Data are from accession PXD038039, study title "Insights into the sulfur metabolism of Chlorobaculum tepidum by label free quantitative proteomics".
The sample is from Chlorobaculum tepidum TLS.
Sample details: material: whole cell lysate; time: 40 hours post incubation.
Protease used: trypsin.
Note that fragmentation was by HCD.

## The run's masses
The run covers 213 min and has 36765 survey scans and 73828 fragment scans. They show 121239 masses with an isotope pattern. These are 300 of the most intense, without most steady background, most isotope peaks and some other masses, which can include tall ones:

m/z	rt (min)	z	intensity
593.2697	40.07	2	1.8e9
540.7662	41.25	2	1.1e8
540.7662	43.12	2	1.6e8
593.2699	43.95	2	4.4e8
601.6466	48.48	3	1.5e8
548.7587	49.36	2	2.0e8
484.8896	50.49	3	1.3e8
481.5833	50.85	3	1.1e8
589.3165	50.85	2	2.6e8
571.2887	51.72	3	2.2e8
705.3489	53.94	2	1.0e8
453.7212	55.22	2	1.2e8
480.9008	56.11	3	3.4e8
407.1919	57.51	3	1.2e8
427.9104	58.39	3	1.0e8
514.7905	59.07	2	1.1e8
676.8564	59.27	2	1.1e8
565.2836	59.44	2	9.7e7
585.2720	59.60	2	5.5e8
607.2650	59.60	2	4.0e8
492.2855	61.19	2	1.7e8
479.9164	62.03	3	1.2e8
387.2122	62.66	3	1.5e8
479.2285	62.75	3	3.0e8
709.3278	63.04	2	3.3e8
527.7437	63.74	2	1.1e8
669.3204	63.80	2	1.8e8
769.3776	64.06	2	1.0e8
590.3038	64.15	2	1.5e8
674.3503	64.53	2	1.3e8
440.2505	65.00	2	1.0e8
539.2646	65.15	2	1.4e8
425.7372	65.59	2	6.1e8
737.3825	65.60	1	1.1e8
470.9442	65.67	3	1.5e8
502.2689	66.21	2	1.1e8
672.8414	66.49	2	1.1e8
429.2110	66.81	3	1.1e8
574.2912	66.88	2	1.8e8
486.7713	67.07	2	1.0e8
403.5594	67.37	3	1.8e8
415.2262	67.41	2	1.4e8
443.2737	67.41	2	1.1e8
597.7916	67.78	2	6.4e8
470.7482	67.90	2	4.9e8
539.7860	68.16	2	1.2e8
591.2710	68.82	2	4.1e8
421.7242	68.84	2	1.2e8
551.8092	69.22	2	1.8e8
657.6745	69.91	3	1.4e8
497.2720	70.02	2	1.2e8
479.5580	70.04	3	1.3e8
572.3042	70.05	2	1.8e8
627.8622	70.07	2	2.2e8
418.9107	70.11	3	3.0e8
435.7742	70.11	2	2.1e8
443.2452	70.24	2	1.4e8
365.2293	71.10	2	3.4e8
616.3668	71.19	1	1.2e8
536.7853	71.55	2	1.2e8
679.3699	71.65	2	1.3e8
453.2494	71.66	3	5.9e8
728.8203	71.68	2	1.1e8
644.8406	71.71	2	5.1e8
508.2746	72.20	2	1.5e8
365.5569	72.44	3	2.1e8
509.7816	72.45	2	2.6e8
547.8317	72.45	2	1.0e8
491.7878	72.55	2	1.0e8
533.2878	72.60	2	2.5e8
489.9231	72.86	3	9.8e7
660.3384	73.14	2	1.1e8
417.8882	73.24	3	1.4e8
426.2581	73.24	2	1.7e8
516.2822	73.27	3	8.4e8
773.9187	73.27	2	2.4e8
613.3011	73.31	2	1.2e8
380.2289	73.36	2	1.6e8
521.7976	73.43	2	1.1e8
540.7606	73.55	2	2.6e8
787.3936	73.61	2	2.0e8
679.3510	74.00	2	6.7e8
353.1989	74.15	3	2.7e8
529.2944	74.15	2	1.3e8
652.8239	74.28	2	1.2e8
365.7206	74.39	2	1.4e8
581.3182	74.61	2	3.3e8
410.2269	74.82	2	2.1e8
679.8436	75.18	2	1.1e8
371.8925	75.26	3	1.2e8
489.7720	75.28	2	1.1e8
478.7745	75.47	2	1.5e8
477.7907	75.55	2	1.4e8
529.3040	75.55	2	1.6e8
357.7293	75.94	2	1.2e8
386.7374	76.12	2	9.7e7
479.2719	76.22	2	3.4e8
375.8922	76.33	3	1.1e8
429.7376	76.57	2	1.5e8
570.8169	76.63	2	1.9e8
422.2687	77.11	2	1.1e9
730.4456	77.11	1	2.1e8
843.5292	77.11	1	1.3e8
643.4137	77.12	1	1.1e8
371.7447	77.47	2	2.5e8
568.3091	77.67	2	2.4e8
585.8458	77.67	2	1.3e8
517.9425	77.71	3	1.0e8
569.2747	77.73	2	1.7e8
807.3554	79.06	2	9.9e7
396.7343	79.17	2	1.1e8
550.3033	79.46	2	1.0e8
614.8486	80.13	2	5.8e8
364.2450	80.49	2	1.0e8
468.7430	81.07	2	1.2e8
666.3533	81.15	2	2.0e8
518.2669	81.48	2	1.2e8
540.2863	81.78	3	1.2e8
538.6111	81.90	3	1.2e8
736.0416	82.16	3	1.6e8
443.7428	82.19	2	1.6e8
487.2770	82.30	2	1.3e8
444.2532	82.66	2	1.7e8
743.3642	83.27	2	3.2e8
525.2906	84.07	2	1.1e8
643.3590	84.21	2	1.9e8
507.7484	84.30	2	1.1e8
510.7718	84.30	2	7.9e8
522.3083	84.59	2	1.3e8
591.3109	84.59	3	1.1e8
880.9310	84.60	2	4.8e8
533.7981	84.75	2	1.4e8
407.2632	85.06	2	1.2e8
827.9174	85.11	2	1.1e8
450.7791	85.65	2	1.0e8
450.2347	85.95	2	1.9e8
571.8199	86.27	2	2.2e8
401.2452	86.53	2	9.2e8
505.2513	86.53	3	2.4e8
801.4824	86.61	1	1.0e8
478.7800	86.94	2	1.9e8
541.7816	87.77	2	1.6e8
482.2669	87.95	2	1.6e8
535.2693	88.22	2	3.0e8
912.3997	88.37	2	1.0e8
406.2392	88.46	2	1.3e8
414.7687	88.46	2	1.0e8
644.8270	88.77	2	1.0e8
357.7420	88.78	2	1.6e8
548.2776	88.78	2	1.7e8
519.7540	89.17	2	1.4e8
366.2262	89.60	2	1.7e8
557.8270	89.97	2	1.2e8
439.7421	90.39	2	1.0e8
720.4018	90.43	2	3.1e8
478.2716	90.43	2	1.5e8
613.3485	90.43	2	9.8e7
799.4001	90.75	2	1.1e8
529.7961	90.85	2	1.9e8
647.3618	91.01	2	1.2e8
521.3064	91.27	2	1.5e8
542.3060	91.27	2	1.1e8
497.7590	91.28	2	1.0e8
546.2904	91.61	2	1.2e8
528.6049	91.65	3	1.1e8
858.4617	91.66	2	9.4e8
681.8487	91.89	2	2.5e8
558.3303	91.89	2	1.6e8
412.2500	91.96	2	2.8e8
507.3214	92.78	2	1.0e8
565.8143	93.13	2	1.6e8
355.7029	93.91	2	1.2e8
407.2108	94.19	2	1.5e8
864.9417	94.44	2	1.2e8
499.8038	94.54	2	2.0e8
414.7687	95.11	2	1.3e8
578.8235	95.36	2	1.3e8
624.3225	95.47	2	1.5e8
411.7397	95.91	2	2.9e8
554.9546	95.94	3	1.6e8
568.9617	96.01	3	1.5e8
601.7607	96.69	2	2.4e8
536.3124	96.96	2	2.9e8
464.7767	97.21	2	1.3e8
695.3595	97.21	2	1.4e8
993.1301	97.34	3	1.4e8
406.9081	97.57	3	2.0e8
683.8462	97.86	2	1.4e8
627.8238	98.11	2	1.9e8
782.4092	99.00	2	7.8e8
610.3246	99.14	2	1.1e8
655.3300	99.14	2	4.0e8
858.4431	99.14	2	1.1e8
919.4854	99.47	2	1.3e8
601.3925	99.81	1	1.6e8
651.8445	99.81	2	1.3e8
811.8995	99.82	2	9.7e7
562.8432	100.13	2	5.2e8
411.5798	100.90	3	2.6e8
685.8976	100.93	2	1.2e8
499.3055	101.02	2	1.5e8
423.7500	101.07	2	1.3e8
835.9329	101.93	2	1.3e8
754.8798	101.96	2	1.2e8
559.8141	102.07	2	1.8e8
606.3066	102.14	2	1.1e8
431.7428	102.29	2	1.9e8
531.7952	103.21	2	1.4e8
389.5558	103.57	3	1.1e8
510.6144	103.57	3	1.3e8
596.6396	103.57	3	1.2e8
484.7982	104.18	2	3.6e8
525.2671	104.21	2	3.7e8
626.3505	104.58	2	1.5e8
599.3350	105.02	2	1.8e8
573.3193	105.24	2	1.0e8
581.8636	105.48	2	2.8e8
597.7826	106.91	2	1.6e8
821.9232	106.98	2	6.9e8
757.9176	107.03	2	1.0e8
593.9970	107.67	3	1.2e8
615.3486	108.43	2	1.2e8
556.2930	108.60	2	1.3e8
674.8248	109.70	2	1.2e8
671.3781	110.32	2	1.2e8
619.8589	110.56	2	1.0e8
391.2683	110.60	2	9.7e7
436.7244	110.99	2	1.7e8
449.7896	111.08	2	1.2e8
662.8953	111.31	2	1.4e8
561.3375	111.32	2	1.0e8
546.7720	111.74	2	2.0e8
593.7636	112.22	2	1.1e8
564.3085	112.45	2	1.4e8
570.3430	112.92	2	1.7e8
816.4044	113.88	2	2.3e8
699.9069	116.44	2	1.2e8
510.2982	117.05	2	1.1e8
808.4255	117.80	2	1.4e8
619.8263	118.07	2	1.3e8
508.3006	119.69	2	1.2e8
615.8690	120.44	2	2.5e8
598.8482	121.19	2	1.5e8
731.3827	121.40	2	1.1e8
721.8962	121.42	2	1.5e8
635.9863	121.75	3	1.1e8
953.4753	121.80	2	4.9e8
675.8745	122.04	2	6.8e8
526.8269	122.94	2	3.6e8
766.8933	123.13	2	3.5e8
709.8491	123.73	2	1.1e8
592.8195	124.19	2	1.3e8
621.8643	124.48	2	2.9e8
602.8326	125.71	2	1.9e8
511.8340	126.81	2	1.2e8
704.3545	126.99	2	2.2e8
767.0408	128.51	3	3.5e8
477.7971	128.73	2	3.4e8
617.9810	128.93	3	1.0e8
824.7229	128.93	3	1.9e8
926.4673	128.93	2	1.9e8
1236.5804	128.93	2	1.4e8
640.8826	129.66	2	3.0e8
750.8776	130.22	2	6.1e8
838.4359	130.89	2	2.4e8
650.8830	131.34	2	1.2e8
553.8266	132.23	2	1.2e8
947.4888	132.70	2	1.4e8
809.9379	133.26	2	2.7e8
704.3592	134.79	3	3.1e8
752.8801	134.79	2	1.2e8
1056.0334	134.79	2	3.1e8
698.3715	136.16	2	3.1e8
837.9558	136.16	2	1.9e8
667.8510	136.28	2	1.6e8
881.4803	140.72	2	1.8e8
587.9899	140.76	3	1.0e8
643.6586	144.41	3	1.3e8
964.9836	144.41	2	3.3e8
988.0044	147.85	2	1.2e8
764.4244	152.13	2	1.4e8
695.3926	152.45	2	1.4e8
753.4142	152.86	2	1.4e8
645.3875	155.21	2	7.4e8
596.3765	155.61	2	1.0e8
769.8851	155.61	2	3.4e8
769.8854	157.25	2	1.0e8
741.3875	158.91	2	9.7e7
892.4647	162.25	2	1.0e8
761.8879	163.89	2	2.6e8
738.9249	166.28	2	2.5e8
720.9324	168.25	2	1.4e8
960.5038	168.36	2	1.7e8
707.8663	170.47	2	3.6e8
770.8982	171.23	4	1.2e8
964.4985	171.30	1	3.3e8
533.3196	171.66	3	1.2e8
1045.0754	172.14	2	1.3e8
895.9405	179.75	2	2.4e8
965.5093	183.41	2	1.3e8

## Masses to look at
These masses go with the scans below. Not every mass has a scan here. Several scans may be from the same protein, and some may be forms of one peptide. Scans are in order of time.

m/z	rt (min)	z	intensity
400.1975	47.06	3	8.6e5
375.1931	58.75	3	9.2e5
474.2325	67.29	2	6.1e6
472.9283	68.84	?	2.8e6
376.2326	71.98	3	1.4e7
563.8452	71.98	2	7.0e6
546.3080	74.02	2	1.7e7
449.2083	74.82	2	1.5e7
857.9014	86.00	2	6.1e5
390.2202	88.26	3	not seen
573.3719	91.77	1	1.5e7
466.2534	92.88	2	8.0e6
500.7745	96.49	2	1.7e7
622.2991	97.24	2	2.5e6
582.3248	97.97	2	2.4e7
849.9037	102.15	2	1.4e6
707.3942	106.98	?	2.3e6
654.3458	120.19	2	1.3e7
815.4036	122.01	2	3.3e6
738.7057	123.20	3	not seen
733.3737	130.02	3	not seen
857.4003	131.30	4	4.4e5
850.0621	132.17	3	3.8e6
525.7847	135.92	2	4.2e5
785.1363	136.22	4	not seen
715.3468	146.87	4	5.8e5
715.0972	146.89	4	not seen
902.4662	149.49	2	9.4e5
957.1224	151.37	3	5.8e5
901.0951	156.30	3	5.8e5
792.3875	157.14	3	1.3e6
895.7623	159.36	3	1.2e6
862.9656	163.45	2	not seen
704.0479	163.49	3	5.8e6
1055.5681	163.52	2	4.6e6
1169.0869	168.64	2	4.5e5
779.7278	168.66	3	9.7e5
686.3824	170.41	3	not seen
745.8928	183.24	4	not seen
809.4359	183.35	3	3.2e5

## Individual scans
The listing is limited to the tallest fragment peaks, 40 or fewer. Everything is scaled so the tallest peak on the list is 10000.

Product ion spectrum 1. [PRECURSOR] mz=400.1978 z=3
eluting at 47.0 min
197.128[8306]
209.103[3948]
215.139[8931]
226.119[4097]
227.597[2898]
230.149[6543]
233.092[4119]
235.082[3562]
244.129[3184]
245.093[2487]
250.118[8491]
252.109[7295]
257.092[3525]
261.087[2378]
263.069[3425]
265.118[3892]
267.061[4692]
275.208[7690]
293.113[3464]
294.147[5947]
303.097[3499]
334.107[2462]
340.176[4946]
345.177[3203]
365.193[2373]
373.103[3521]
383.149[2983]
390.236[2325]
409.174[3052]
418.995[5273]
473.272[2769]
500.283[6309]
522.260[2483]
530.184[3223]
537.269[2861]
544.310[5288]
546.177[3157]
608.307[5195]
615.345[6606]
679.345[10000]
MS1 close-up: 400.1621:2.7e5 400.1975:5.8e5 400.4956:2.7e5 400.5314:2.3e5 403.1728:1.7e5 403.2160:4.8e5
Ion assignments:
  275.208 y(2) +KK
  390.236 y(3) +D
  537.269 y(4) +M[Oxidation]
  608.307 y(5) +A
  679.345 y(6) +A
  340.176 y(6) 2+
  473.272 y(4)-CH4SO
  544.310 y(5)-CH4SO
  615.345 y(6)-CH4SO
  261.087 b(2)-NH3
  250.118 a(2)
  334.107 internal AM[Oxidation]D
Top candidate: NYEIAAM[Oxidation]DKK [near certain]
Protein: Large ribosomal subunit protein uL29 (rpmC, Q8KAI0)

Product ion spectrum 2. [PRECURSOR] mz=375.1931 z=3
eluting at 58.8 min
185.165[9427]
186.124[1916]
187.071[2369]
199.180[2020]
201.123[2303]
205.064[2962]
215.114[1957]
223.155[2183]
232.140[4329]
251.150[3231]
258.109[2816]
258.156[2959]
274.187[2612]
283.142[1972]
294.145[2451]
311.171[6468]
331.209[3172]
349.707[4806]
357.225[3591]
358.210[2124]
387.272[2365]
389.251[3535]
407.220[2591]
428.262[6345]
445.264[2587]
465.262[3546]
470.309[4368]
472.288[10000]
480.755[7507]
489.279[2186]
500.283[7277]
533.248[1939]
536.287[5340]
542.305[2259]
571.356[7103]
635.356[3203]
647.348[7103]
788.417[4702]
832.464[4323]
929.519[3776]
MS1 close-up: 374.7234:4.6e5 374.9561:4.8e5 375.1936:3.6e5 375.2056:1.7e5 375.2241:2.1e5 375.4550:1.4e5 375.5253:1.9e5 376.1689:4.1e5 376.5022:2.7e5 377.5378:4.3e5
Ion assignments:
  232.140 y(2) +GR
  331.209 y(3) +V
  428.262 y(4) +P
  542.305 y(5) +N
  349.707 y(6) 2+ +R
  407.220 y(7) 2+ +D
  480.755 y(8) 2+ +F
  215.114 y(2)-NH3
  283.142 a(2)
  311.171 internal NPV
  533.248 internal FDRN
Top candidate: YFDRNPVGR [near certain]
Protein: ABC transporter, ATP-binding protein (CT0259, Q8KFR3)
Apparently also in the isolation window: LGM[Oxidation]LHPGKGTNTVR/4 at m/z 374.96, with y(2) 274.187, y(4) 489.279, y(6) 647.348, y(8) 832.464, y(9) 929.519

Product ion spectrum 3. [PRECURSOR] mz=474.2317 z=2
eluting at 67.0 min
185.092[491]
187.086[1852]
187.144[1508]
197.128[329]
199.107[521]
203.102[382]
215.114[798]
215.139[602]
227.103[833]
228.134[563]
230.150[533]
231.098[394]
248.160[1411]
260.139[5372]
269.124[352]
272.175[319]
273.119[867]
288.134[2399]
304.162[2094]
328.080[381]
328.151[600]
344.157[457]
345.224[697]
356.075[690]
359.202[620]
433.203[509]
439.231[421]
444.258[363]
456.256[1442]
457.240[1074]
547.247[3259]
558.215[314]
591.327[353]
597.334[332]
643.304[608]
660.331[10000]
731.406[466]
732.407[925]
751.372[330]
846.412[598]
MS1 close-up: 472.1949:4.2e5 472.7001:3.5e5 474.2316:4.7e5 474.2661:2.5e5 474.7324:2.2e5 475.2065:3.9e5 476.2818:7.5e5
Ion assignments:
  304.162 y(2) +ER
  433.203 y(3) +E
  547.247 y(4) +N
  660.331 y(5) +L
  846.412 y(6) +W
  288.134 b(2) +TW
  643.304 y(5)-NH3
  260.139 a(2)
  228.134 internal LN
Top candidate: TWLNEER [near certain]
Protein: Argininosuccinate lyase (argH, Q8KDJ5)

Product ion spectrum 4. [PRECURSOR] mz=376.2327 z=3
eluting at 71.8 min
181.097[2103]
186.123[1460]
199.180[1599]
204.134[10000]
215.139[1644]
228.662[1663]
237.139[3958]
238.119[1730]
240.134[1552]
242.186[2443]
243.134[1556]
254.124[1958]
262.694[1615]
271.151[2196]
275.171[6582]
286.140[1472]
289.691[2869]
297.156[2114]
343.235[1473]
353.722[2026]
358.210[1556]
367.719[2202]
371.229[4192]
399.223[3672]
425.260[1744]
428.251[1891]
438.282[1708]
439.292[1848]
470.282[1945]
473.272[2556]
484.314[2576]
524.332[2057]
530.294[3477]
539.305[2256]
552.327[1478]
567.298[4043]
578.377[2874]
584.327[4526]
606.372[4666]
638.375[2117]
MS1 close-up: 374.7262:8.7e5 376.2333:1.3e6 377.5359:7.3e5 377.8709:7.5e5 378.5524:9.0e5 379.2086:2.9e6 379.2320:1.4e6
Ion assignments:
  204.134 y(2) +GK
  275.171 y(3) +A
  473.272 y(5) +PT
  237.139 y(5) 2+
  530.294 y(6) +G
  242.186 b(2) +LK
  371.229 b(3) +E
  484.314 b(4) +L
  186.123 y(2)-H2O
  358.210 y(4)-H2O
  343.235 a(3)
Top candidate: LKELIGPTAGK [near certain]
Protein: Argininosuccinate lyase (argH, Q8KDJ5)

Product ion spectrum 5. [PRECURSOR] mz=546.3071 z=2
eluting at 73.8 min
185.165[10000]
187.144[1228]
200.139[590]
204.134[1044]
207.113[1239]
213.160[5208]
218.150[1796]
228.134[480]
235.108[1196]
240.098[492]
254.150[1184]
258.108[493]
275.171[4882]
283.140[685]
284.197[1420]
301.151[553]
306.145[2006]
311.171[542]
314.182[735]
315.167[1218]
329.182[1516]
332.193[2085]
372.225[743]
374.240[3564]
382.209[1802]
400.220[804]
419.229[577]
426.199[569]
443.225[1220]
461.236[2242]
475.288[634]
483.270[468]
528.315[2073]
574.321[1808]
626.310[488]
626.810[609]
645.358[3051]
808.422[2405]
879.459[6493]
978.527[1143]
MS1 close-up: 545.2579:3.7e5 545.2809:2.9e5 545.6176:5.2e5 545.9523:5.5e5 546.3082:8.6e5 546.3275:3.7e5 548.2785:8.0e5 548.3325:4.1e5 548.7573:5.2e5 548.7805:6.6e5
Ion assignments:
  204.134 y(2) +GK
  332.193 y(3) +Q
  461.236 y(4) +E
  574.321 y(5) +I
  645.358 y(6) +A
  808.422 y(7) +Y
  879.459 y(8) +A
  978.527 y(9) +V
  213.160 b(2) +IV
  284.197 b(3) +A
  314.182 y(3)-H2O
  315.167 y(3)-NH3
  443.225 y(4)-H2O
  185.165 a(2)
  207.113 internal AY-CO
  235.108 internal AY
  240.098 internal EQ-H2O
  258.108 internal EQ
  306.145 internal AYA
  419.229 internal AYAI
Top candidate: IVAYAIEQGK [near certain]
Protein: Argininosuccinate lyase (argH, Q8KDJ5)

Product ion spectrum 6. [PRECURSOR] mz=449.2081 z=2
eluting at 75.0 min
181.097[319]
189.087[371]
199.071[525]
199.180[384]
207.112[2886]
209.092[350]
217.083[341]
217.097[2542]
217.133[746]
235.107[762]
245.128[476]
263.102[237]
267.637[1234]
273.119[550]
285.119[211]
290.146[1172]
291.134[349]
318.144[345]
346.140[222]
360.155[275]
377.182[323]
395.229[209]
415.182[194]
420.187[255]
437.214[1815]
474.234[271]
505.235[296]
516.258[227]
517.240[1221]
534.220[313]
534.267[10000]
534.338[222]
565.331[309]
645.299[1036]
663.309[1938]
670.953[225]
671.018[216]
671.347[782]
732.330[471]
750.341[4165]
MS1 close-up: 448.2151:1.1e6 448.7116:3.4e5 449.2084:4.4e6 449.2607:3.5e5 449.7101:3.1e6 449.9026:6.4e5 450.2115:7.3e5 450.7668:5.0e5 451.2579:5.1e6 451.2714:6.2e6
Ion assignments:
  290.146 y(2) +DR
  437.214 y(3) +F
  534.267 y(4) +P
  267.637 y(4) 2+
  663.309 y(5) +E
  750.341 y(6) +S
  235.107 b(2) +FS
  273.119 y(2)-NH3
  420.187 y(3)-NH3
  516.258 y(4)-H2O
  517.240 y(4)-NH3
  645.299 y(5)-H2O
  732.330 y(6)-H2O
  217.097 b(2)-H2O
  346.140 b(3)-H2O
  207.112 a(2)
  189.087 internal SE-CO
  199.071 internal SE-H2O
  217.083 internal SE
  217.133 internal PF-CO
  245.128 internal PF
  263.102 internal FD
  360.155 internal PFD
Top candidate: FSEPFDR [near certain]
Protein: Argininosuccinate lyase (argH, Q8KDJ5)

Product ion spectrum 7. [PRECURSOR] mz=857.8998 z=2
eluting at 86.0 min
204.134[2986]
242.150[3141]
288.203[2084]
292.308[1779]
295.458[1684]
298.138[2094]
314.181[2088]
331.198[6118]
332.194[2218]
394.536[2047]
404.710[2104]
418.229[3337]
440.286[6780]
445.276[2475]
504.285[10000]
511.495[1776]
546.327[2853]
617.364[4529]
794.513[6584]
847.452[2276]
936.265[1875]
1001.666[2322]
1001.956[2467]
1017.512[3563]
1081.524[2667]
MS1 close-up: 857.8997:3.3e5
Ion assignments:
  204.134 y(2) +GK
  332.194 y(3) +Q
  445.276 y(4) +I
  546.327 y(5) +T
  617.364 y(6) +A
  847.452 y(8) +TE
  1081.524 y(10) +SM[Oxidation]
  314.181 y(3)-H2O
Top candidate: IGSNDFSM[Oxidation]TEATIQGK [very likely]
Protein: TonB-dependent receptor-related protein (CT0935, Q8KDV9)

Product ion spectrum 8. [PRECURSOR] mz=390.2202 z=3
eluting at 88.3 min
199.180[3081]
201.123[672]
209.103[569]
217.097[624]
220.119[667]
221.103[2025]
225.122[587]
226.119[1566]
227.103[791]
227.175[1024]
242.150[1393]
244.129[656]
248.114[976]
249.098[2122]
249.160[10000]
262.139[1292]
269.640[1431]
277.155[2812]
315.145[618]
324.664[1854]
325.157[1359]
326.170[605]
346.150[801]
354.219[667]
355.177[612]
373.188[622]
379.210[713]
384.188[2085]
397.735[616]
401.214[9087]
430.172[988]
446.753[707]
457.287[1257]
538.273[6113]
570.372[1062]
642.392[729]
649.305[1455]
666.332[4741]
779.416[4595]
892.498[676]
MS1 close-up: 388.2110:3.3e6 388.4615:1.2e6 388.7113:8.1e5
Ion assignments:
  401.214 y(3) +PER
  538.273 y(4) +H
  269.640 y(4) 2+
  666.332 y(5) +Q
  779.416 y(6) +L
  892.498 y(7) +L
  446.753 y(7) 2+
  277.155 b(2) +LY
  384.188 y(3)-NH3
  649.305 y(5)-NH3
  324.664 y(5)-H2O 2+
  325.157 y(5)-NH3 2+
  249.160 a(2)
  199.180 internal LL-CO
  227.103 internal PE
  227.175 internal LL
  242.150 internal LQ
  379.210 internal LQH
Top candidate: LYLLQHPER [near certain]
Protein: ABC transporter, ATP-binding protein (CT0259, Q8KFR3)

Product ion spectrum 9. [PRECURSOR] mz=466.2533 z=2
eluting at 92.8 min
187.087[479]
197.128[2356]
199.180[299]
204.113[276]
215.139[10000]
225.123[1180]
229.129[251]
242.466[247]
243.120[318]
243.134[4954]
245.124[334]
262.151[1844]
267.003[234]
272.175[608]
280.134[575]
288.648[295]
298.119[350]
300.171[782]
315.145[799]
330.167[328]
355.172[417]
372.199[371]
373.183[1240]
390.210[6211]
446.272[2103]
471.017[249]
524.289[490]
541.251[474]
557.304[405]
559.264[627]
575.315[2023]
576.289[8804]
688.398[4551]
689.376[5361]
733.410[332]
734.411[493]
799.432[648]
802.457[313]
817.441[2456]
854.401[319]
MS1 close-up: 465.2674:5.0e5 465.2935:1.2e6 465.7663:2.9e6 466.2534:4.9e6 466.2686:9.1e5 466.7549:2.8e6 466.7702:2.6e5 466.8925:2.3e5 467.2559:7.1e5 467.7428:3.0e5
Ion assignments:
  262.151 y(2) +SR
  390.210 y(3) +Q
  576.289 y(4) +W
  288.648 y(4) 2+
  689.376 y(5) +L
  802.457 y(6) +L
  243.134 b(2) +EL
  245.124 y(2)-NH3
  372.199 y(3)-H2O
  373.183 y(3)-NH3
  559.264 y(4)-NH3
  280.134 y(4)-NH3 2+
  225.123 b(2)-H2O
  524.289 b(4)-H2O
  215.139 a(2)
  272.175 internal LW-CO
  300.171 internal LW
  315.145 internal WQ
Top candidate: ELLWQSR [near certain]
Protein: Argininosuccinate lyase (argH, Q8KDJ5)

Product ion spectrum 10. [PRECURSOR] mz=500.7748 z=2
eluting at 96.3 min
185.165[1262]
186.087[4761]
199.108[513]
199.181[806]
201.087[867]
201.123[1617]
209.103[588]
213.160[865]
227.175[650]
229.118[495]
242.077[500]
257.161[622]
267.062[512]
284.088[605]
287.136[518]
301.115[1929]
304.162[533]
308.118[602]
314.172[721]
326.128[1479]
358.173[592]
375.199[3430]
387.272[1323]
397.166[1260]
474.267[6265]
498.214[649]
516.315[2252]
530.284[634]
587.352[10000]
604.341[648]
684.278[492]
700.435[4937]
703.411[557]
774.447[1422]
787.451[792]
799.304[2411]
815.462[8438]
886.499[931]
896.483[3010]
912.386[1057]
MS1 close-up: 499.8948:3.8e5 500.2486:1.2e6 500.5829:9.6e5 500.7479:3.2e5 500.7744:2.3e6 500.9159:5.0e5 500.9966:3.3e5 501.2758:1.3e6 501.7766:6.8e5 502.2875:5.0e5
Ion assignments:
  387.272 y(3) +LVR
  516.315 y(4) +E
  587.352 y(5) +A
  700.435 y(6) +I
  815.462 y(7) +D
  886.499 y(8) +A
  186.087 b(2) +NA
  301.115 b(3) +D
  257.161 y(2)-NH3
  284.088 b(3)-NH3
  185.165 internal LV-CO
  201.087 internal AE
  201.123 internal DI-CO
  213.160 internal LV
  229.118 internal DI
  314.172 internal IAE
Top candidate: NADIAELVR [near certain]
Protein: Argininosuccinate lyase (argH, Q8KDJ5)

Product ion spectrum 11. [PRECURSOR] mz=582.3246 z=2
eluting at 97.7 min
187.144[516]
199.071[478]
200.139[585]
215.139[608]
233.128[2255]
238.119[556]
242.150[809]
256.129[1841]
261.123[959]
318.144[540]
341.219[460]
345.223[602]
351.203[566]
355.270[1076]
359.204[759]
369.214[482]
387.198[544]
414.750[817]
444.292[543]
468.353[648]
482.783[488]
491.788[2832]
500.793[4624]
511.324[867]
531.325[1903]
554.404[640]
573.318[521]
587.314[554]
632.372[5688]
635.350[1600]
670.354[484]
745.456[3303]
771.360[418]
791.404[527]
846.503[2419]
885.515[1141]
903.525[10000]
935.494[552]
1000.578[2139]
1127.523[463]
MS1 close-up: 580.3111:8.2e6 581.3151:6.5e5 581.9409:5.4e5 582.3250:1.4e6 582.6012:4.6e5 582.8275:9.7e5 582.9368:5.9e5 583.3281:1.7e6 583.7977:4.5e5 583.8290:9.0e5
Ion assignments:
  345.223 y(3) +GIR
  444.292 y(4) +V
  531.325 y(5) +S
  632.372 y(6) +T
  745.456 y(7) +L
  846.503 y(8) +T
  903.525 y(9) +G
  1000.578 y(10) +P
  500.793 y(10) 2+
  261.123 b(2) +YP
  318.144 b(3) +G
  414.750 y(8)-H2O 2+
  885.515 y(9)-H2O
  491.788 y(10)-H2O 2+
  233.128 a(2)
  573.318 p-H2O 2+
  187.144 internal TL-CO
  215.139 internal TL
  238.119 internal PGT-H2O
  256.129 internal PGT
  369.214 internal PGTL
Top candidate: YPGTLTSVGIR [near certain]
Protein: TonB-dependent receptor-related protein (CT0935, Q8KDV9)

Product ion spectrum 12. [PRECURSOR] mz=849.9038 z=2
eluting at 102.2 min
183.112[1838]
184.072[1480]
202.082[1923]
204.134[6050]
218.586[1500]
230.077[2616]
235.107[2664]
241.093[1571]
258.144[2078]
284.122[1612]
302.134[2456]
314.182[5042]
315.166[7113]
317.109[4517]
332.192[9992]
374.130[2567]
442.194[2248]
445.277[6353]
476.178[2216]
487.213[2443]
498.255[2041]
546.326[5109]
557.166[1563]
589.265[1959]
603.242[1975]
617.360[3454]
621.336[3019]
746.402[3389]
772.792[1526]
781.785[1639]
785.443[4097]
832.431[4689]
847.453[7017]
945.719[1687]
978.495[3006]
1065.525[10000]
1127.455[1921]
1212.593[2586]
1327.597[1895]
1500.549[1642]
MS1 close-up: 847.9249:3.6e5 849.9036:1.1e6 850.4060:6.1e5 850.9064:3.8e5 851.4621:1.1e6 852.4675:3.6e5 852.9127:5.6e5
Relative to scan 7, the neutral mass is about 15.99 Da lighter. The peaks in common include that scan's y(2), y(3), y(4), y(5), y(6) and y(8). Moved by the same mass: scan 7's y(10) to 1065.525.
Ion assignments:
  204.134 y(2) +GK
  332.192 y(3) +Q
  445.277 y(4) +I
  546.326 y(5) +T
  617.360 y(6) +A
  746.402 y(7) +E
  847.453 y(8) +T
  978.495 y(9) +M
  1065.525 y(10) +S
  1212.593 y(11) +F
  258.144 b(3) +IGS
  487.213 b(5) +ND
  314.182 y(3)-H2O
  315.166 y(3)-NH3
  184.072 internal SN-H2O
  202.082 internal SN
  230.077 internal ND
  235.107 internal FS
  284.122 internal TEA-H2O
  302.134 internal TEA
  317.109 internal SND
  374.130 internal GSND
Top candidate: IGSNDFSMTEATIQGK [near certain]
Protein: TonB-dependent receptor-related protein (CT0935, Q8KDV9)

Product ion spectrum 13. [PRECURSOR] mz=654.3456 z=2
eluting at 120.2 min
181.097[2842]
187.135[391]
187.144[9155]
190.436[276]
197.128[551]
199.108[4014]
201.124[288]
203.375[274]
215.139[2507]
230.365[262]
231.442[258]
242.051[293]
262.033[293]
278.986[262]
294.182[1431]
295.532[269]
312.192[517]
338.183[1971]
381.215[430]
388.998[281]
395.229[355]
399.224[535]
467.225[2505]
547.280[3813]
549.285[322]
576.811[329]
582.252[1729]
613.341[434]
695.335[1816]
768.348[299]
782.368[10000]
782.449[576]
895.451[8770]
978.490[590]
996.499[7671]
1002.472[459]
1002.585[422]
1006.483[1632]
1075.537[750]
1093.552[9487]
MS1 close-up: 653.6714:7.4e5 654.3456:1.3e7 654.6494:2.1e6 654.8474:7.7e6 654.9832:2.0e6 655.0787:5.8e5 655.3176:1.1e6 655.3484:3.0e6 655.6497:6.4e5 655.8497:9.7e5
Ion assignments:
  338.183 y(2) +YR
  467.225 y(3) +E
  582.252 y(4) +D
  695.335 y(5) +L
  782.368 y(6) +S
  895.451 y(7) +I
  996.499 y(8) +T
  1093.552 y(9) +P
  547.280 y(9) 2+
  215.139 b(2) +TL
  312.192 b(3) +P
  978.490 y(8)-H2O
  1075.537 y(9)-H2O
  197.128 b(2)-H2O
  294.182 b(3)-H2O
  395.229 b(4)-H2O
  187.144 a(2)
  181.097 internal PT-H2O
  199.108 internal PT
  201.124 internal IS
  399.224 internal PTIS
Top candidate: TLPTISLDEYR [near certain]
Protein: Argininosuccinate lyase (argH, Q8KDJ5)

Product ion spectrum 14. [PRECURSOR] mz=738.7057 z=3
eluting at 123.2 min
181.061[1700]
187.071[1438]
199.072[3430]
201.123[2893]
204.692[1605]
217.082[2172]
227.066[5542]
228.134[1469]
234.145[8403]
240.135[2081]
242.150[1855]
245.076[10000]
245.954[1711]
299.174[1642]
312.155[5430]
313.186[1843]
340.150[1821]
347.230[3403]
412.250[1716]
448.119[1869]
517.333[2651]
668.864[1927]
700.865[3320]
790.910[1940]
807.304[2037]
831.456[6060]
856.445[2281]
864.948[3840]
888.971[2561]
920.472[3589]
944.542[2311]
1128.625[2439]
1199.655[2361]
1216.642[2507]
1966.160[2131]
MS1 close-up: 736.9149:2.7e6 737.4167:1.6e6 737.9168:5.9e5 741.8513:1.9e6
Ion assignments:
  234.145 y(2) +SK
  347.230 y(3) +I
  517.333 y(5) +GI
  831.456 y(8) +GEQ
  944.542 y(9) +L
  700.865 y(13) 2+
  864.948 y(17) 2+
  245.076 b(2) +ED
  1128.625 y(11)-CH4SO
  1199.655 y(12)-CH4SO
  668.864 y(13)-CH4SO 2+
  856.445 y(17)-NH3 2+
  920.472 y(18)-NH3 2+
  227.066 b(2)-H2O
  340.150 b(3)-H2O
  217.082 a(2)
  187.071 internal GE
  201.123 internal SI
  242.150 internal IQ
  299.174 internal IQG
Top candidate: EDIQGSIAHATM[Oxidation]LGEQGIISK [very likely]
Protein: Argininosuccinate lyase (argH, Q8KDJ5)

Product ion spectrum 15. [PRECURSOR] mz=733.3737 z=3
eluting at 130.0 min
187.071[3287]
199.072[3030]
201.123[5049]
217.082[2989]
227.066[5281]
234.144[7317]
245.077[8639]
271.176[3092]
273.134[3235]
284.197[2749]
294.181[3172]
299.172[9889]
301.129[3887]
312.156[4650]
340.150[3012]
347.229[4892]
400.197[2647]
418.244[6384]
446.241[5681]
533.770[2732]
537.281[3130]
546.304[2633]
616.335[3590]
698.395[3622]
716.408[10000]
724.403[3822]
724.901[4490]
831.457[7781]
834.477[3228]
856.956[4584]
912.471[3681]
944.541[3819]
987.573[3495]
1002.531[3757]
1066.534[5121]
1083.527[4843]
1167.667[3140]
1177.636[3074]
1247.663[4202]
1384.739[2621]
Compared with scan 14, this peptide measures about 16.00 Da lighter. The peaks in common include that scan's b(2), y(2), y(3), y(8) and y(9). Moved by the same mass, divided by the ion's charge: scan 14's y(17) 2+ to 856.956.
Ion assignments:
  234.144 y(2) +SK
  347.229 y(3) +I
  831.457 y(8)
  944.541 y(9) +L
  1247.663 y(12) +ATM
  856.956 y(17) 2+
  245.077 b(2) +ED
  912.471 y(18)-NH3 2+
  227.066 b(2)-H2O
  340.150 b(3)-H2O
  217.082 a(2)
  284.197 internal GII
  299.172 internal IQG
Top candidate: EDIQGSIAHATMLGEQGIISK [very likely]
Protein: Argininosuccinate lyase (argH, Q8KDJ5)

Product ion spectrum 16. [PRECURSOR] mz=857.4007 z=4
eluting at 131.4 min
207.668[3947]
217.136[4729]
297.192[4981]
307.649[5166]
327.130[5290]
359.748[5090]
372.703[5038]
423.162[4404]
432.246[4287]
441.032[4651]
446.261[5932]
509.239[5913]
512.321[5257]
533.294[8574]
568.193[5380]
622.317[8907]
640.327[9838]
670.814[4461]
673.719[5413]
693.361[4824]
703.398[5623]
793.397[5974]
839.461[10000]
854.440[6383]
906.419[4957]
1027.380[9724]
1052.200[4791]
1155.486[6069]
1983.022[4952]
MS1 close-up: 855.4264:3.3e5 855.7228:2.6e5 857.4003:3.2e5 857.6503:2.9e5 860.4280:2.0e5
Ion assignments: no assignments
Top candidate: no peptide assigned

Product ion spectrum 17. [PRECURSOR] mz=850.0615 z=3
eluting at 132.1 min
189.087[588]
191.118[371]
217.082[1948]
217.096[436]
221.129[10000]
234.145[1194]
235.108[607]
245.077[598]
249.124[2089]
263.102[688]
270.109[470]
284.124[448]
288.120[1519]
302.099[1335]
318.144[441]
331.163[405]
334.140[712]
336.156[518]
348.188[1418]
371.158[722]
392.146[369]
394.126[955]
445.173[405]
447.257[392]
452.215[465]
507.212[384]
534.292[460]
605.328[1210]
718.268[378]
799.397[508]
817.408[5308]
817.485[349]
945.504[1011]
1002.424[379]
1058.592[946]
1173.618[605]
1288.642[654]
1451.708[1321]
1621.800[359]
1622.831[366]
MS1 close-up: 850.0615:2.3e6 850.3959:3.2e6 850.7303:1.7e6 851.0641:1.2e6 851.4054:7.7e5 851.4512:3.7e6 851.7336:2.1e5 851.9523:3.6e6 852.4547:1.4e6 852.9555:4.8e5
Ion assignments:
  234.145 y(2) +SK
  348.188 y(3) +N
  447.257 y(4) +V
  534.292 y(5) +S
  605.328 y(6) +A
  817.408 y(8) +PD
  945.504 y(9) +K
  1058.592 y(10) +L
  1173.618 y(11) +D
  1288.642 y(12) +D
  1451.708 y(13) +Y
  1621.800 y(15) +GI
  249.124 b(2) +TF
  336.156 b(3) +S
  331.163 y(3)-NH3
  799.397 y(8)-H2O
  318.144 b(3)-H2O
  221.129 a(2)
  189.087 internal SE-CO
  217.082 internal SE
  217.096 internal FS-H2O
  235.108 internal FS
  245.077 internal DE
  263.102 internal FD
  270.109 internal SEA-H2O
  284.124 internal PDA
  288.120 internal SEA
  302.099 internal DEG
  334.140 internal AFD
  371.158 internal PDAS
  392.146 internal FDE
  394.126 internal YDD
  507.212 internal IYDD
Top candidate: TFSEAFDEGIYDDLKPDASVNSK [near certain]
Protein: Argininosuccinate lyase (argH, Q8KDJ5)

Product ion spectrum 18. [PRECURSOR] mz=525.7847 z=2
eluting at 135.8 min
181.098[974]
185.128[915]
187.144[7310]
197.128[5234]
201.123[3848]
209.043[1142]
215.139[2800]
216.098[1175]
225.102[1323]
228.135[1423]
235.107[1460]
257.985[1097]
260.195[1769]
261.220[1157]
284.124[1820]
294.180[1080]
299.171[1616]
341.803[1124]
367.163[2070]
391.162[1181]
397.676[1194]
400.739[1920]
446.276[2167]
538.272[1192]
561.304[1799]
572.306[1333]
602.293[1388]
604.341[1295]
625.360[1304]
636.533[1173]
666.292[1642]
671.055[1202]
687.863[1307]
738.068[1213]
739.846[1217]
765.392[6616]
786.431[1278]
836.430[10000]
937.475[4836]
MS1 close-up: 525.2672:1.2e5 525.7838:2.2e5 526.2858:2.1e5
Ion assignments:
  260.195 y(2) +LK
  446.276 y(3) +W
  561.304 y(4) +D
  765.392 y(6) +GF
  836.430 y(7) +A
  937.475 y(8) +T
  215.139 b(2) +LT
  197.128 b(2)-H2O
  187.144 a(2)
  391.162 internal AGFD
Top candidate: LTAGFDWLK [near certain]
Protein: TonB-dependent receptor-related protein (CT0935, Q8KDV9)

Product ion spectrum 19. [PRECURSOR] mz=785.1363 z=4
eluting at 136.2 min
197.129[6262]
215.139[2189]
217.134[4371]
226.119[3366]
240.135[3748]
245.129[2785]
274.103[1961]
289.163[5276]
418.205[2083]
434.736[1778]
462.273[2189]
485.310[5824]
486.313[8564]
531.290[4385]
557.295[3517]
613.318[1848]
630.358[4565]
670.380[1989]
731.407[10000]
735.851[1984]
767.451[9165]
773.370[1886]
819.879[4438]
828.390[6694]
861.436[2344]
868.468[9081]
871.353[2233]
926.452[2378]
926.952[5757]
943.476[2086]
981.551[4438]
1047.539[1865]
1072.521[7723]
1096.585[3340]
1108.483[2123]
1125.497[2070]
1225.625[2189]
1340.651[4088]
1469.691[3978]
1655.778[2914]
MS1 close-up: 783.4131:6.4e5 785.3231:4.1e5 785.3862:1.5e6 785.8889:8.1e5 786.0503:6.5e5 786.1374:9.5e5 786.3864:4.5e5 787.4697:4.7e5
Ion assignments:
  289.163 y(2) +NR
  418.205 y(3) +E
  531.290 y(4) +I
  630.358 y(5) +V
  731.407 y(6) +T
  868.468 y(7) +H
  434.736 y(7) 2+
  981.551 y(8) +I
  1096.585 y(9) +D
  1225.625 y(10) +E
  613.318 y(10) 2+
  1340.651 y(11) +D
  1469.691 y(12) +E
  1655.778 y(13) +W
  828.390 y(13) 2+
  926.452 y(15) 2+ +PV
  557.295 b(5)
  670.380 b(6) +I
  943.476 b(9) +ESG
  1072.521 b(10) +E
  819.879 y(13)-NH3 2+
  197.129 internal PV
  215.139 internal LT
  274.103 internal ESG
Top candidate: AVEKEIESGELTPVWEDEDIHTVIENR [near certain]
Protein: Argininosuccinate lyase (argH, Q8KDJ5)

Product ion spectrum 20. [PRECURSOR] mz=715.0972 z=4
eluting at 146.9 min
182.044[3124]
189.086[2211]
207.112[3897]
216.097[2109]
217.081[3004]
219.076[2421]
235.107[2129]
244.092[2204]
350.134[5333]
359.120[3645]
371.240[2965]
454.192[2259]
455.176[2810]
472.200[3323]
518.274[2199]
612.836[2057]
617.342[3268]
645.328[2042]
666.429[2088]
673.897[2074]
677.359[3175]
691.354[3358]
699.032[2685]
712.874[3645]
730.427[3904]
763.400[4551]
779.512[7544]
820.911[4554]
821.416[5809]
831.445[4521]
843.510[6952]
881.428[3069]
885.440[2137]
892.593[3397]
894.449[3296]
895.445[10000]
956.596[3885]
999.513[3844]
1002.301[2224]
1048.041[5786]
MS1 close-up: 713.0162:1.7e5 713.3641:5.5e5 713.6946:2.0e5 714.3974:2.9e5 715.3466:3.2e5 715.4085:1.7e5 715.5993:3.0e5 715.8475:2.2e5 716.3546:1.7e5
Ion assignments:
  612.836 y(11) 2+
  677.359 y(12) 2+ +E
  712.874 y(13) 2+ +A
  763.400 y(14) 2+ +T
  820.911 y(15) 2+ +D
  894.449 y(16) 2+ +F
  999.513 y(18) 2+ +PL
  1048.041 y(19) 2+ +P
  699.032 y(19) 3+
  885.440 y(16)-H2O 2+
  821.416 y(15) 2+ isotope
Top candidate: DM[Oxidation]QEDKPPLFDTAETTASSLSVFRR [very likely]
Protein: Argininosuccinate lyase (argH, Q8KDJ5)

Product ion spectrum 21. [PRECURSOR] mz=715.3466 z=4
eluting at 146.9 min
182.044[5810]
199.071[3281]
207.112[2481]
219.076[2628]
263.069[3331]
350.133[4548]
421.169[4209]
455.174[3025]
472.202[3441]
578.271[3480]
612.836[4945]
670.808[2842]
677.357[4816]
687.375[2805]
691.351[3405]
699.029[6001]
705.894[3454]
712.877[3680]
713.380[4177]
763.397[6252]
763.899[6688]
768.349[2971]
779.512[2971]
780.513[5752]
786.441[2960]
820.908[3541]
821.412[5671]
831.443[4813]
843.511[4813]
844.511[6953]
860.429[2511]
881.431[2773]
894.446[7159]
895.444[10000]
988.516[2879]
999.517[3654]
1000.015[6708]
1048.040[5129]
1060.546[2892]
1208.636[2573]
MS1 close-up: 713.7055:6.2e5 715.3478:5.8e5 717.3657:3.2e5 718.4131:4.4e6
Ion assignments:
  612.836 y(11) 2+
  677.357 y(12) 2+ +E
  712.877 y(13) 2+ +A
  763.397 y(14) 2+ +T
  820.908 y(15) 2+ +D
  894.446 y(16) 2+ +F
  999.517 y(18) 2+ +PL
  1048.040 y(19) 2+ +P
  699.029 y(19) 3+
  263.069 b(2) +DM[Oxidation]
  199.071 b(2)-CH4SO
  713.380 y(13) 2+ isotope
  763.899 y(14) 2+ isotope
  821.412 y(15) 2+ isotope
  1000.015 y(18) 2+ isotope
Top candidate: DM[Oxidation]QEDKPPLFDTAETTASSLSVFRR via the M+1 peak [very likely]
Protein: Argininosuccinate lyase (argH, Q8KDJ5)

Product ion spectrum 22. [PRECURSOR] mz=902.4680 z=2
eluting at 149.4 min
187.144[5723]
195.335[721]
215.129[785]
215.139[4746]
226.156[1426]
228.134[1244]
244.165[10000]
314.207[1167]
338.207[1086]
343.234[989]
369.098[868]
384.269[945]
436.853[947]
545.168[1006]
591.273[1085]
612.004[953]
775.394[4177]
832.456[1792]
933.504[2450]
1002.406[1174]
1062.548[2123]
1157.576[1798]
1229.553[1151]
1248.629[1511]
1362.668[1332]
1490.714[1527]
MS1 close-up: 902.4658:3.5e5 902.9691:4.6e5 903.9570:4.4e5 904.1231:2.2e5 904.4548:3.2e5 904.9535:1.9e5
Ion assignments:
  244.165 y(2) +PK
  343.234 y(3) +V
  832.456 y(8)
  933.504 y(9) +T
  1062.548 y(10) +E
  1248.629 y(11) +W
  1362.668 y(12) +N
  1490.714 y(13) +Q
  215.139 b(2) +TL
  314.207 b(3) +V
  226.156 y(2)-H2O
  187.144 a(2)
  228.134 internal VQ
Top candidate: TLVQNWETGFGEVVPK [near certain]
Protein: TonB-dependent receptor-related protein (CT0935, Q8KDV9)

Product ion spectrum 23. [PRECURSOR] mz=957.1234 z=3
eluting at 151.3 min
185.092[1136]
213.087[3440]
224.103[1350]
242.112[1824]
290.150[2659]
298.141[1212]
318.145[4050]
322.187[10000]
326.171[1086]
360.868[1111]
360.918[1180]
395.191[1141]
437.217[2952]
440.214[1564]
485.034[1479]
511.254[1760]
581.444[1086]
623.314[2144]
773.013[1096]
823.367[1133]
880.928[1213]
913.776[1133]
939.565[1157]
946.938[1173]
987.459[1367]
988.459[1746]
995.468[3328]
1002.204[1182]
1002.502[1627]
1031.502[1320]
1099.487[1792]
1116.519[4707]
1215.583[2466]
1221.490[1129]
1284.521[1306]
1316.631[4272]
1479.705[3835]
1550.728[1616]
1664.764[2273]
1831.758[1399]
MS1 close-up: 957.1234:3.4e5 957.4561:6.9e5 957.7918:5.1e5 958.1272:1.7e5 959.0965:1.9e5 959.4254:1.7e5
Ion assignments:
  322.187 y(2) +FR
  437.217 y(3) +D
  623.314 y(5) +SV
  988.459 y(8) +NNH
  1116.519 y(9) +Q
  1215.583 y(10) +V
  1316.631 y(11) +T
  1479.705 y(12) +Y
  1550.728 y(13) +A
  1664.764 y(14) +N
  946.938 y(16) 2+ +DL
  995.468 y(17) 2+ +P
  1099.487 y(9)-NH3
  880.928 y(15)-NH3 2+
  185.092 internal SP
  213.087 internal PD
  224.103 internal GSP-H2O
  242.112 internal GSP
  318.145 internal PGY
  326.171 internal LPD
  440.214 internal PDLN
  511.254 internal YFSL
Top candidate: AGSPGYFSLPDLNAYTVQNNHSVDFR [very likely]
Protein: TonB-dependent receptor-related protein (CT0935, Q8KDV9)

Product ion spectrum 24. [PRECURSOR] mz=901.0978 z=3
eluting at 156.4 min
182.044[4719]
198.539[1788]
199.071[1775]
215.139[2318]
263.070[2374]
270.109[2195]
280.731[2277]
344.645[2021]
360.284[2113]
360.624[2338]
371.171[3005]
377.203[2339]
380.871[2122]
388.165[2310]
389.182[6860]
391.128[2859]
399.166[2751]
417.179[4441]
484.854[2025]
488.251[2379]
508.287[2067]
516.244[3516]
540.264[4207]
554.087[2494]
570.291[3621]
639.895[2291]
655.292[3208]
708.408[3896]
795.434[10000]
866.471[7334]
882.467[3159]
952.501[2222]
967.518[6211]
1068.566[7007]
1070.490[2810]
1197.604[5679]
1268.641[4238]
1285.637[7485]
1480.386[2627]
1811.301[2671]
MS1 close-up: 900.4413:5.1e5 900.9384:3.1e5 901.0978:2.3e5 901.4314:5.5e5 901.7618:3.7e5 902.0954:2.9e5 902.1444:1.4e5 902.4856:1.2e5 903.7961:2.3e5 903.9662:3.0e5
Ion assignments:
  508.287 y(4)
  708.408 y(6) +SL
  795.434 y(7) +S
  866.471 y(8) +A
  967.518 y(9) +T
  1068.566 y(10) +T
  1197.604 y(11) +E
  1268.641 y(12) +A
  263.070 b(2) +DM[Oxidation]
  391.128 b(3) +Q
  1070.490 b(9)
  199.071 b(2)-CH4SO
  570.291 internal PPLFD
Top candidate: DM[Oxidation]QEDKPPLFDTAETTASSLSVFR [very likely]
Protein: Argininosuccinate lyase (argH, Q8KDJ5)

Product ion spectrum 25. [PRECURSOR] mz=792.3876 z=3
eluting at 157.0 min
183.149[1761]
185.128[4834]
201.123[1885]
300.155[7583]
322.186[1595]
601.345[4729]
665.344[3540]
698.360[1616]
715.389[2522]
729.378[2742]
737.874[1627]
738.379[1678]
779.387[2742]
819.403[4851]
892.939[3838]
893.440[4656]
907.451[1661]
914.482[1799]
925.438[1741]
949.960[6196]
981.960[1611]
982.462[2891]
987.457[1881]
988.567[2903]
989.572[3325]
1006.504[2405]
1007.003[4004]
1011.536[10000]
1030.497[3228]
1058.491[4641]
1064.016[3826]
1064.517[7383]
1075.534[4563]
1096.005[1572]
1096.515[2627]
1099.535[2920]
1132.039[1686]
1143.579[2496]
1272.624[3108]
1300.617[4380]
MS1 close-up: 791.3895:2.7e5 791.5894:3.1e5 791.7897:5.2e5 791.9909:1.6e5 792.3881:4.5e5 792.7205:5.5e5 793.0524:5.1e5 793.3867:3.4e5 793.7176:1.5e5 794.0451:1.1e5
Ion assignments: no assignments
Top candidate: none found

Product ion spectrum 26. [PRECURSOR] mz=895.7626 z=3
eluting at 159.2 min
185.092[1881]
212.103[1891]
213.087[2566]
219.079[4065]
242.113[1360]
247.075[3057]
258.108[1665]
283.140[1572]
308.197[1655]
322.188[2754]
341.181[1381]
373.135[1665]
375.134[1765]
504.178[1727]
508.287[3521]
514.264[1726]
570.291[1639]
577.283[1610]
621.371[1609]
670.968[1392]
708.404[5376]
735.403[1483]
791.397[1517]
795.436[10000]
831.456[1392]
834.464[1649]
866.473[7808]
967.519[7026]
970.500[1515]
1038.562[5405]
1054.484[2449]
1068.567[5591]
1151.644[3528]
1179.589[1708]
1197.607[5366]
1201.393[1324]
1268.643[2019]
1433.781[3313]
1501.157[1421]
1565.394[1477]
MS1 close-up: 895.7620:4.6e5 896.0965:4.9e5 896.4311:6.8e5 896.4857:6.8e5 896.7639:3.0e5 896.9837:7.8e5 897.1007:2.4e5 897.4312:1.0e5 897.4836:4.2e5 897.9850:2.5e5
Relative to scan 24, this peptide measures about 16.01 Da lighter. Recurring here: that scan's y(4), y(6), y(7), y(8), y(9), y(10), y(11) and y(12). Moved by the same mass: scan 24's b(9) to 1054.484.
Ion assignments:
  322.188 y(2) +FR
  508.287 y(4) +SV
  621.371 y(5) +L
  708.404 y(6) +S
  795.436 y(7) +S
  866.473 y(8) +A
  967.519 y(9) +T
  1068.567 y(10) +T
  1197.607 y(11) +E
  1268.643 y(12) +A
  247.075 b(2) +DM
  375.134 b(3) +Q
  504.178 b(4) +E
  1054.484 b(9)
  1179.589 y(11)-H2O
  219.079 a(2)
  258.108 internal QE
  308.197 internal PPL
  341.181 internal DKP
  373.135 internal QED
Top candidate: DMQEDKPPLFDTAETTASSLSVFR [near certain]
Protein: Argininosuccinate lyase (argH, Q8KDJ5)
Apparently also in the isolation window: VASTPNAIGFVGLGFVDK/2 at m/z 896.49, with b(6) 570.291, y(7) 735.403, y(10) 1038.562, y(11) 1151.644, y(14) 1433.781

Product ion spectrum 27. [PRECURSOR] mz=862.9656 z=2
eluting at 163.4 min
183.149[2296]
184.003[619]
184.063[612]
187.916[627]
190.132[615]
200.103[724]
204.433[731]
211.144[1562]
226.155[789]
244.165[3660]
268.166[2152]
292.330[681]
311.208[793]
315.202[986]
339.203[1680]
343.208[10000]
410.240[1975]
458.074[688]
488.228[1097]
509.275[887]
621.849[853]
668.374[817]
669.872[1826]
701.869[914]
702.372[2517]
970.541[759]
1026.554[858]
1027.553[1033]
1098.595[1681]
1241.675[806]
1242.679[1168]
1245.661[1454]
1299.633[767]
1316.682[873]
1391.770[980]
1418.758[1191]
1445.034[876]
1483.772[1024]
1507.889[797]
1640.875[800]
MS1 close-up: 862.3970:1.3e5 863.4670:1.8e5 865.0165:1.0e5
Ion assignments:
  343.208 y(3) +PAR
  668.374 y(6) +PLD
  1026.554 y(10)
  211.144 b(2) +PL
  268.166 b(3) +G
  339.203 b(4) +A
  410.240 b(5) +A
  183.149 a(2)
  311.208 a(4)
  200.103 internal GAA
  1027.553 y(10) isotope
Top candidate: PLGAAAFAGSTLPLDPAR [very likely]
Protein: Argininosuccinate lyase (argH, Q8KDJ5)

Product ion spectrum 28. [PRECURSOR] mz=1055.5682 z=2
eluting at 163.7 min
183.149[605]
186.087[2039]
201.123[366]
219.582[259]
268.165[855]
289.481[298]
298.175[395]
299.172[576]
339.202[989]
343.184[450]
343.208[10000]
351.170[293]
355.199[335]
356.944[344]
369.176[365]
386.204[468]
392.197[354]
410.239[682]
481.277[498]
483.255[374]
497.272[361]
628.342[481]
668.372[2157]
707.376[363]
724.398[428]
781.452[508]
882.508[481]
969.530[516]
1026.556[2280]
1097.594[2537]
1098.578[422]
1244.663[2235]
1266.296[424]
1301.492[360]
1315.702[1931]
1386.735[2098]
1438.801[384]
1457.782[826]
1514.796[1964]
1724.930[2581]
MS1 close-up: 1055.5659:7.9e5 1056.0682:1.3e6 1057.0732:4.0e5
Compared with scan 27, this peptide measures about 385.21 Da heavier. Shared peaks include that scan's y(3), y(6) and y(10). Shifted by that mass: scan 27's b(4) to 724.398 (b(8) here).
Ion assignments:
  343.208 y(3) +PAR
  668.372 y(6) +PLD
  781.452 y(7) +L
  882.508 y(8) +T
  969.530 y(9) +S
  1026.556 y(10) +G
  1097.594 y(11) +A
  1244.663 y(12) +F
  1315.702 y(13) +A
  1386.735 y(14) +A
  1457.782 y(15) +A
  1514.796 y(16) +G
  1724.930 y(18) +PL
  186.087 b(2) +AN
  299.172 b(3) +I
  386.204 b(4) +S
  483.255 b(5) +P
  724.398 b(8) +LGA
  369.176 b(4)-NH3
  707.376 b(8)-NH3
  201.123 internal IS
  268.165 internal PLG
  298.175 internal ISP
  339.202 internal PLGA
  355.199 internal SPLG
  410.239 internal PLGAA
  481.277 internal PLGAAA
Top candidate: ANISPLGAAAFAGSTLPLDPAR [near certain]
Protein: Argininosuccinate lyase (argH, Q8KDJ5)

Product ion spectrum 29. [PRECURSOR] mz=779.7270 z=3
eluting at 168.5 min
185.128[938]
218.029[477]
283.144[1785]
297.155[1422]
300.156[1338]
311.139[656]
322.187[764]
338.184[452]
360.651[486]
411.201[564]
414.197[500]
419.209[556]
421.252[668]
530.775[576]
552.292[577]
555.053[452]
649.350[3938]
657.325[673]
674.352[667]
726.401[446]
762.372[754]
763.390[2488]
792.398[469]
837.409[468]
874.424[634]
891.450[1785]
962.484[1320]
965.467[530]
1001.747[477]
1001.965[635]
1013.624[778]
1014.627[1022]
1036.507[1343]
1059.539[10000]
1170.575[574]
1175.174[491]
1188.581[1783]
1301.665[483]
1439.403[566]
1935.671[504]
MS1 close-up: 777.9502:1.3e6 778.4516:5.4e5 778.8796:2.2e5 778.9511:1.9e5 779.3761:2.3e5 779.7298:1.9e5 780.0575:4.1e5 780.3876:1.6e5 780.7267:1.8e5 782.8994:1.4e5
Ion assignments:
  322.187 y(2) +FR
  421.252 y(3) +V
  552.292 y(4) +M
  649.350 y(5) +P
  763.390 y(6) +N
  891.450 y(7) +Q
  962.484 y(8) +A
  1059.539 y(9) +P
  1188.581 y(10) +E
  1301.665 y(11) +I
  185.128 b(2) +LA
  300.156 b(3) +D
  674.352 b(6) +LNF
  837.409 b(7) +Y
  965.467 b(8) +Q
  1036.507 b(9) +A
  874.424 y(7)-NH3
  1170.575 y(10)-H2O
  657.325 b(6)-NH3
  283.144 internal FY-CO
  297.155 internal PAQ
  311.139 internal FY
  411.201 internal PAQN
  414.197 internal ADLN
Top candidate: LADLNFYQAIEPAQNPMVFR [near certain]
Protein: Large ribosomal subunit protein uL29 (rpmC, Q8KAI0)

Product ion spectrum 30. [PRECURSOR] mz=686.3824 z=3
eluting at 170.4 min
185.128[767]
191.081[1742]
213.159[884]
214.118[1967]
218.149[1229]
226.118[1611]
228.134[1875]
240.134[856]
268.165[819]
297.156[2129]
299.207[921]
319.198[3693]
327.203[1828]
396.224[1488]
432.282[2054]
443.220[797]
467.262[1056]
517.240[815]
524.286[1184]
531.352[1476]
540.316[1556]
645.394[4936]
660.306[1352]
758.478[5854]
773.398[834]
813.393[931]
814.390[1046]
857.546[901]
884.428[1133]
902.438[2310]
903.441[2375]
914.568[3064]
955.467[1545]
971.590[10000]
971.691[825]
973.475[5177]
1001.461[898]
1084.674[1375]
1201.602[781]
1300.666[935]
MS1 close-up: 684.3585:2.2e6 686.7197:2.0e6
Ion assignments:
  218.149 y(2) +AK
  319.198 y(3) +T
  432.282 y(4) +I
  531.352 y(5) +V
  645.394 y(6) +N
  758.478 y(7) +I
  857.546 y(8) +V
  914.568 y(9) +G
  971.590 y(10) +G
  1084.674 y(11) +I
  226.118 b(3) +GPA
  297.156 b(4) +A
  396.224 b(5) +V
  524.286 b(6) +Q
  902.438 b(10)
  973.475 b(11) +A
  813.393 b(9)-H2O
  884.428 b(10)-H2O
  955.467 b(11)-H2O
  185.128 internal AI
  213.159 internal VI
  214.118 internal NV
  228.134 internal VQ
  240.134 internal PAA
  327.203 internal VIN
  467.262 internal PAAVQ
  903.441 b(10) isotope
Top candidate: GPAAVQYGSAAIGGVINVITAK [near certain]
Protein: TonB-dependent receptor-related protein (CT0935, Q8KDV9)

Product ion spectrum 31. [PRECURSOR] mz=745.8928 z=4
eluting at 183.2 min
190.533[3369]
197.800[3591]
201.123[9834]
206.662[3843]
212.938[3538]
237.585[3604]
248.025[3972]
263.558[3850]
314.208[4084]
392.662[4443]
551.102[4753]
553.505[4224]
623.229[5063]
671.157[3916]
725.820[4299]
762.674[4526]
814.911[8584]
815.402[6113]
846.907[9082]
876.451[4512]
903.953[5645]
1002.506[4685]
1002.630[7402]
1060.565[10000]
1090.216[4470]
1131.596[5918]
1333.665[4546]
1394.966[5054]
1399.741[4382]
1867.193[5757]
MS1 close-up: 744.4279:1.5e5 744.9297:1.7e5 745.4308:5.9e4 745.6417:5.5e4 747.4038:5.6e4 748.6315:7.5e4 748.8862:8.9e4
Ion assignments: no assignments
Top candidate: unassigned

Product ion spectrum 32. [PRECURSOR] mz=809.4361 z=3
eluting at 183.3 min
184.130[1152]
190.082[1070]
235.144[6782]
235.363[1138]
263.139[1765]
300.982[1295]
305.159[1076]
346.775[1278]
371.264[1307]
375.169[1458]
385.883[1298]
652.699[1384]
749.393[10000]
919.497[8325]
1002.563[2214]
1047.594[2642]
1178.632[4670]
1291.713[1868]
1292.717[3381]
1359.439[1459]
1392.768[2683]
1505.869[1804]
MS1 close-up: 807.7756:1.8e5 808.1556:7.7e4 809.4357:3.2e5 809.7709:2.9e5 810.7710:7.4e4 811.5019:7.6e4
Ion assignments:
  749.393 y(6)
  919.497 y(8) +GL
  1047.594 y(9) +K
  1178.632 y(10) +M
  1291.713 y(11) +I
  1392.768 y(12) +T
  263.139 b(2) +VY
  235.144 a(2)
  375.169 internal NLM[Oxidation]
Top candidate: VYGNLM[Oxidation]NLLTIMKGLPLSYNR [very likely]
Protein: Argininosuccinate lyase (argH, Q8KDJ5)

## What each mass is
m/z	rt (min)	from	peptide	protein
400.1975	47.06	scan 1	NYEIAAM[Oxidation]DKK	rpmC
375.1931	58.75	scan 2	YFDRNPVGR	ABC transporter, ATP-binding protein (Q8KFR3)
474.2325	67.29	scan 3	TWLNEER	argH
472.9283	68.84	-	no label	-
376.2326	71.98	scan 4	LKELIGPTAGK	argH
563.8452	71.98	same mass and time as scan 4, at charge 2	LKELIGPTAGK	argH
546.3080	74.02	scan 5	IVAYAIEQGK	argH
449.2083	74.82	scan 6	FSEPFDR	argH
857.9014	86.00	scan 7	IGSNDFSM[Oxidation]TEATIQGK	TonB-dependent receptor-related protein (Q8KDV9)
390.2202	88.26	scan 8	LYLLQHPER	ABC transporter, ATP-binding protein (Q8KFR3)
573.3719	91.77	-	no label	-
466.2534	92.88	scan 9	ELLWQSR	argH
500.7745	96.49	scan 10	NADIAELVR	argH
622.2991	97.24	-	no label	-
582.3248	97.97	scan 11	YPGTLTSVGIR	TonB-dependent receptor-related protein (Q8KDV9)
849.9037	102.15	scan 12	IGSNDFSMTEATIQGK	TonB-dependent receptor-related protein (Q8KDV9)
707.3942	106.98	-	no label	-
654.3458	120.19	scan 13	TLPTISLDEYR	argH
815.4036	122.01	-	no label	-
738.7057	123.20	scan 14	EDIQGSIAHATM[Oxidation]LGEQGIISK	argH
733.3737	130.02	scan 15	EDIQGSIAHATMLGEQGIISK	argH
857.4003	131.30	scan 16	no label	-
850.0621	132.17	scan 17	TFSEAFDEGIYDDLKPDASVNSK	argH
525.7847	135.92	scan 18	LTAGFDWLK	TonB-dependent receptor-related protein (Q8KDV9)
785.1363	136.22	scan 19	AVEKEIESGELTPVWEDEDIHTVIENR	argH
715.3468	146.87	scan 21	DM[Oxidation]QEDKPPLFDTAETTASSLSVFRR via the M+1 peak	argH
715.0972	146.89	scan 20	DM[Oxidation]QEDKPPLFDTAETTASSLSVFRR	argH
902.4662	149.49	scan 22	TLVQNWETGFGEVVPK	TonB-dependent receptor-related protein (Q8KDV9)
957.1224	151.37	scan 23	AGSPGYFSLPDLNAYTVQNNHSVDFR	TonB-dependent receptor-related protein (Q8KDV9)
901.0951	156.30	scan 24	DM[Oxidation]QEDKPPLFDTAETTASSLSVFR	argH
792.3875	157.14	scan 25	no label	-
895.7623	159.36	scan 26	DMQEDKPPLFDTAETTASSLSVFR	argH
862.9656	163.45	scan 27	PLGAAAFAGSTLPLDPAR	argH
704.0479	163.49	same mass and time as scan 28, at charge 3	ANISPLGAAAFAGSTLPLDPAR	argH
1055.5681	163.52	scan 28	ANISPLGAAAFAGSTLPLDPAR	argH
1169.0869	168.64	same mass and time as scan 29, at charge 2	LADLNFYQAIEPAQNPMVFR	rpmC
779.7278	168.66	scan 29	LADLNFYQAIEPAQNPMVFR	rpmC
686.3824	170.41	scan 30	GPAAVQYGSAAIGGVINVITAK	TonB-dependent receptor-related protein (Q8KDV9)
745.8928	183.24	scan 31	no label	-
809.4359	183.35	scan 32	VYGNLM[Oxidation]NLLTIMKGLPLSYNR	argH

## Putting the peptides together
- Scans 1 and 29: 2 peptides of Large ribosomal subunit protein uL29 (rpmC, Q8KAI0). These scans cover residues 3-12 and 25-44 of its 68 residues.
- Scans 2 and 8: 2 peptides of ABC transporter, ATP-binding protein (CT0259, Q8KFR3). These scans cover residues 134-142 and 594-602 of its 653 residues.
- Scans 3, 4, 5, 6, 9, 10, 13, 14, 15, 17, 19, 20, 21, 24, 26, 27, 28 and 32: 15 peptides of Argininosuccinate lyase (argH, Q8KDJ5). These scans cover residues 9-22, 40-60, 72-109, 197-218, 292-300, 306-351, 356-362 and 398-441 of its 463 residues.
- Scans 7, 11, 12, 18, 22, 23 and 30: 6 peptides of TonB-dependent receptor-related protein (CT0935, Q8KDV9). These scans cover residues 108-118, 163-184, 197-212, 275-300, 355-363 and 599-614 of its 675 residues.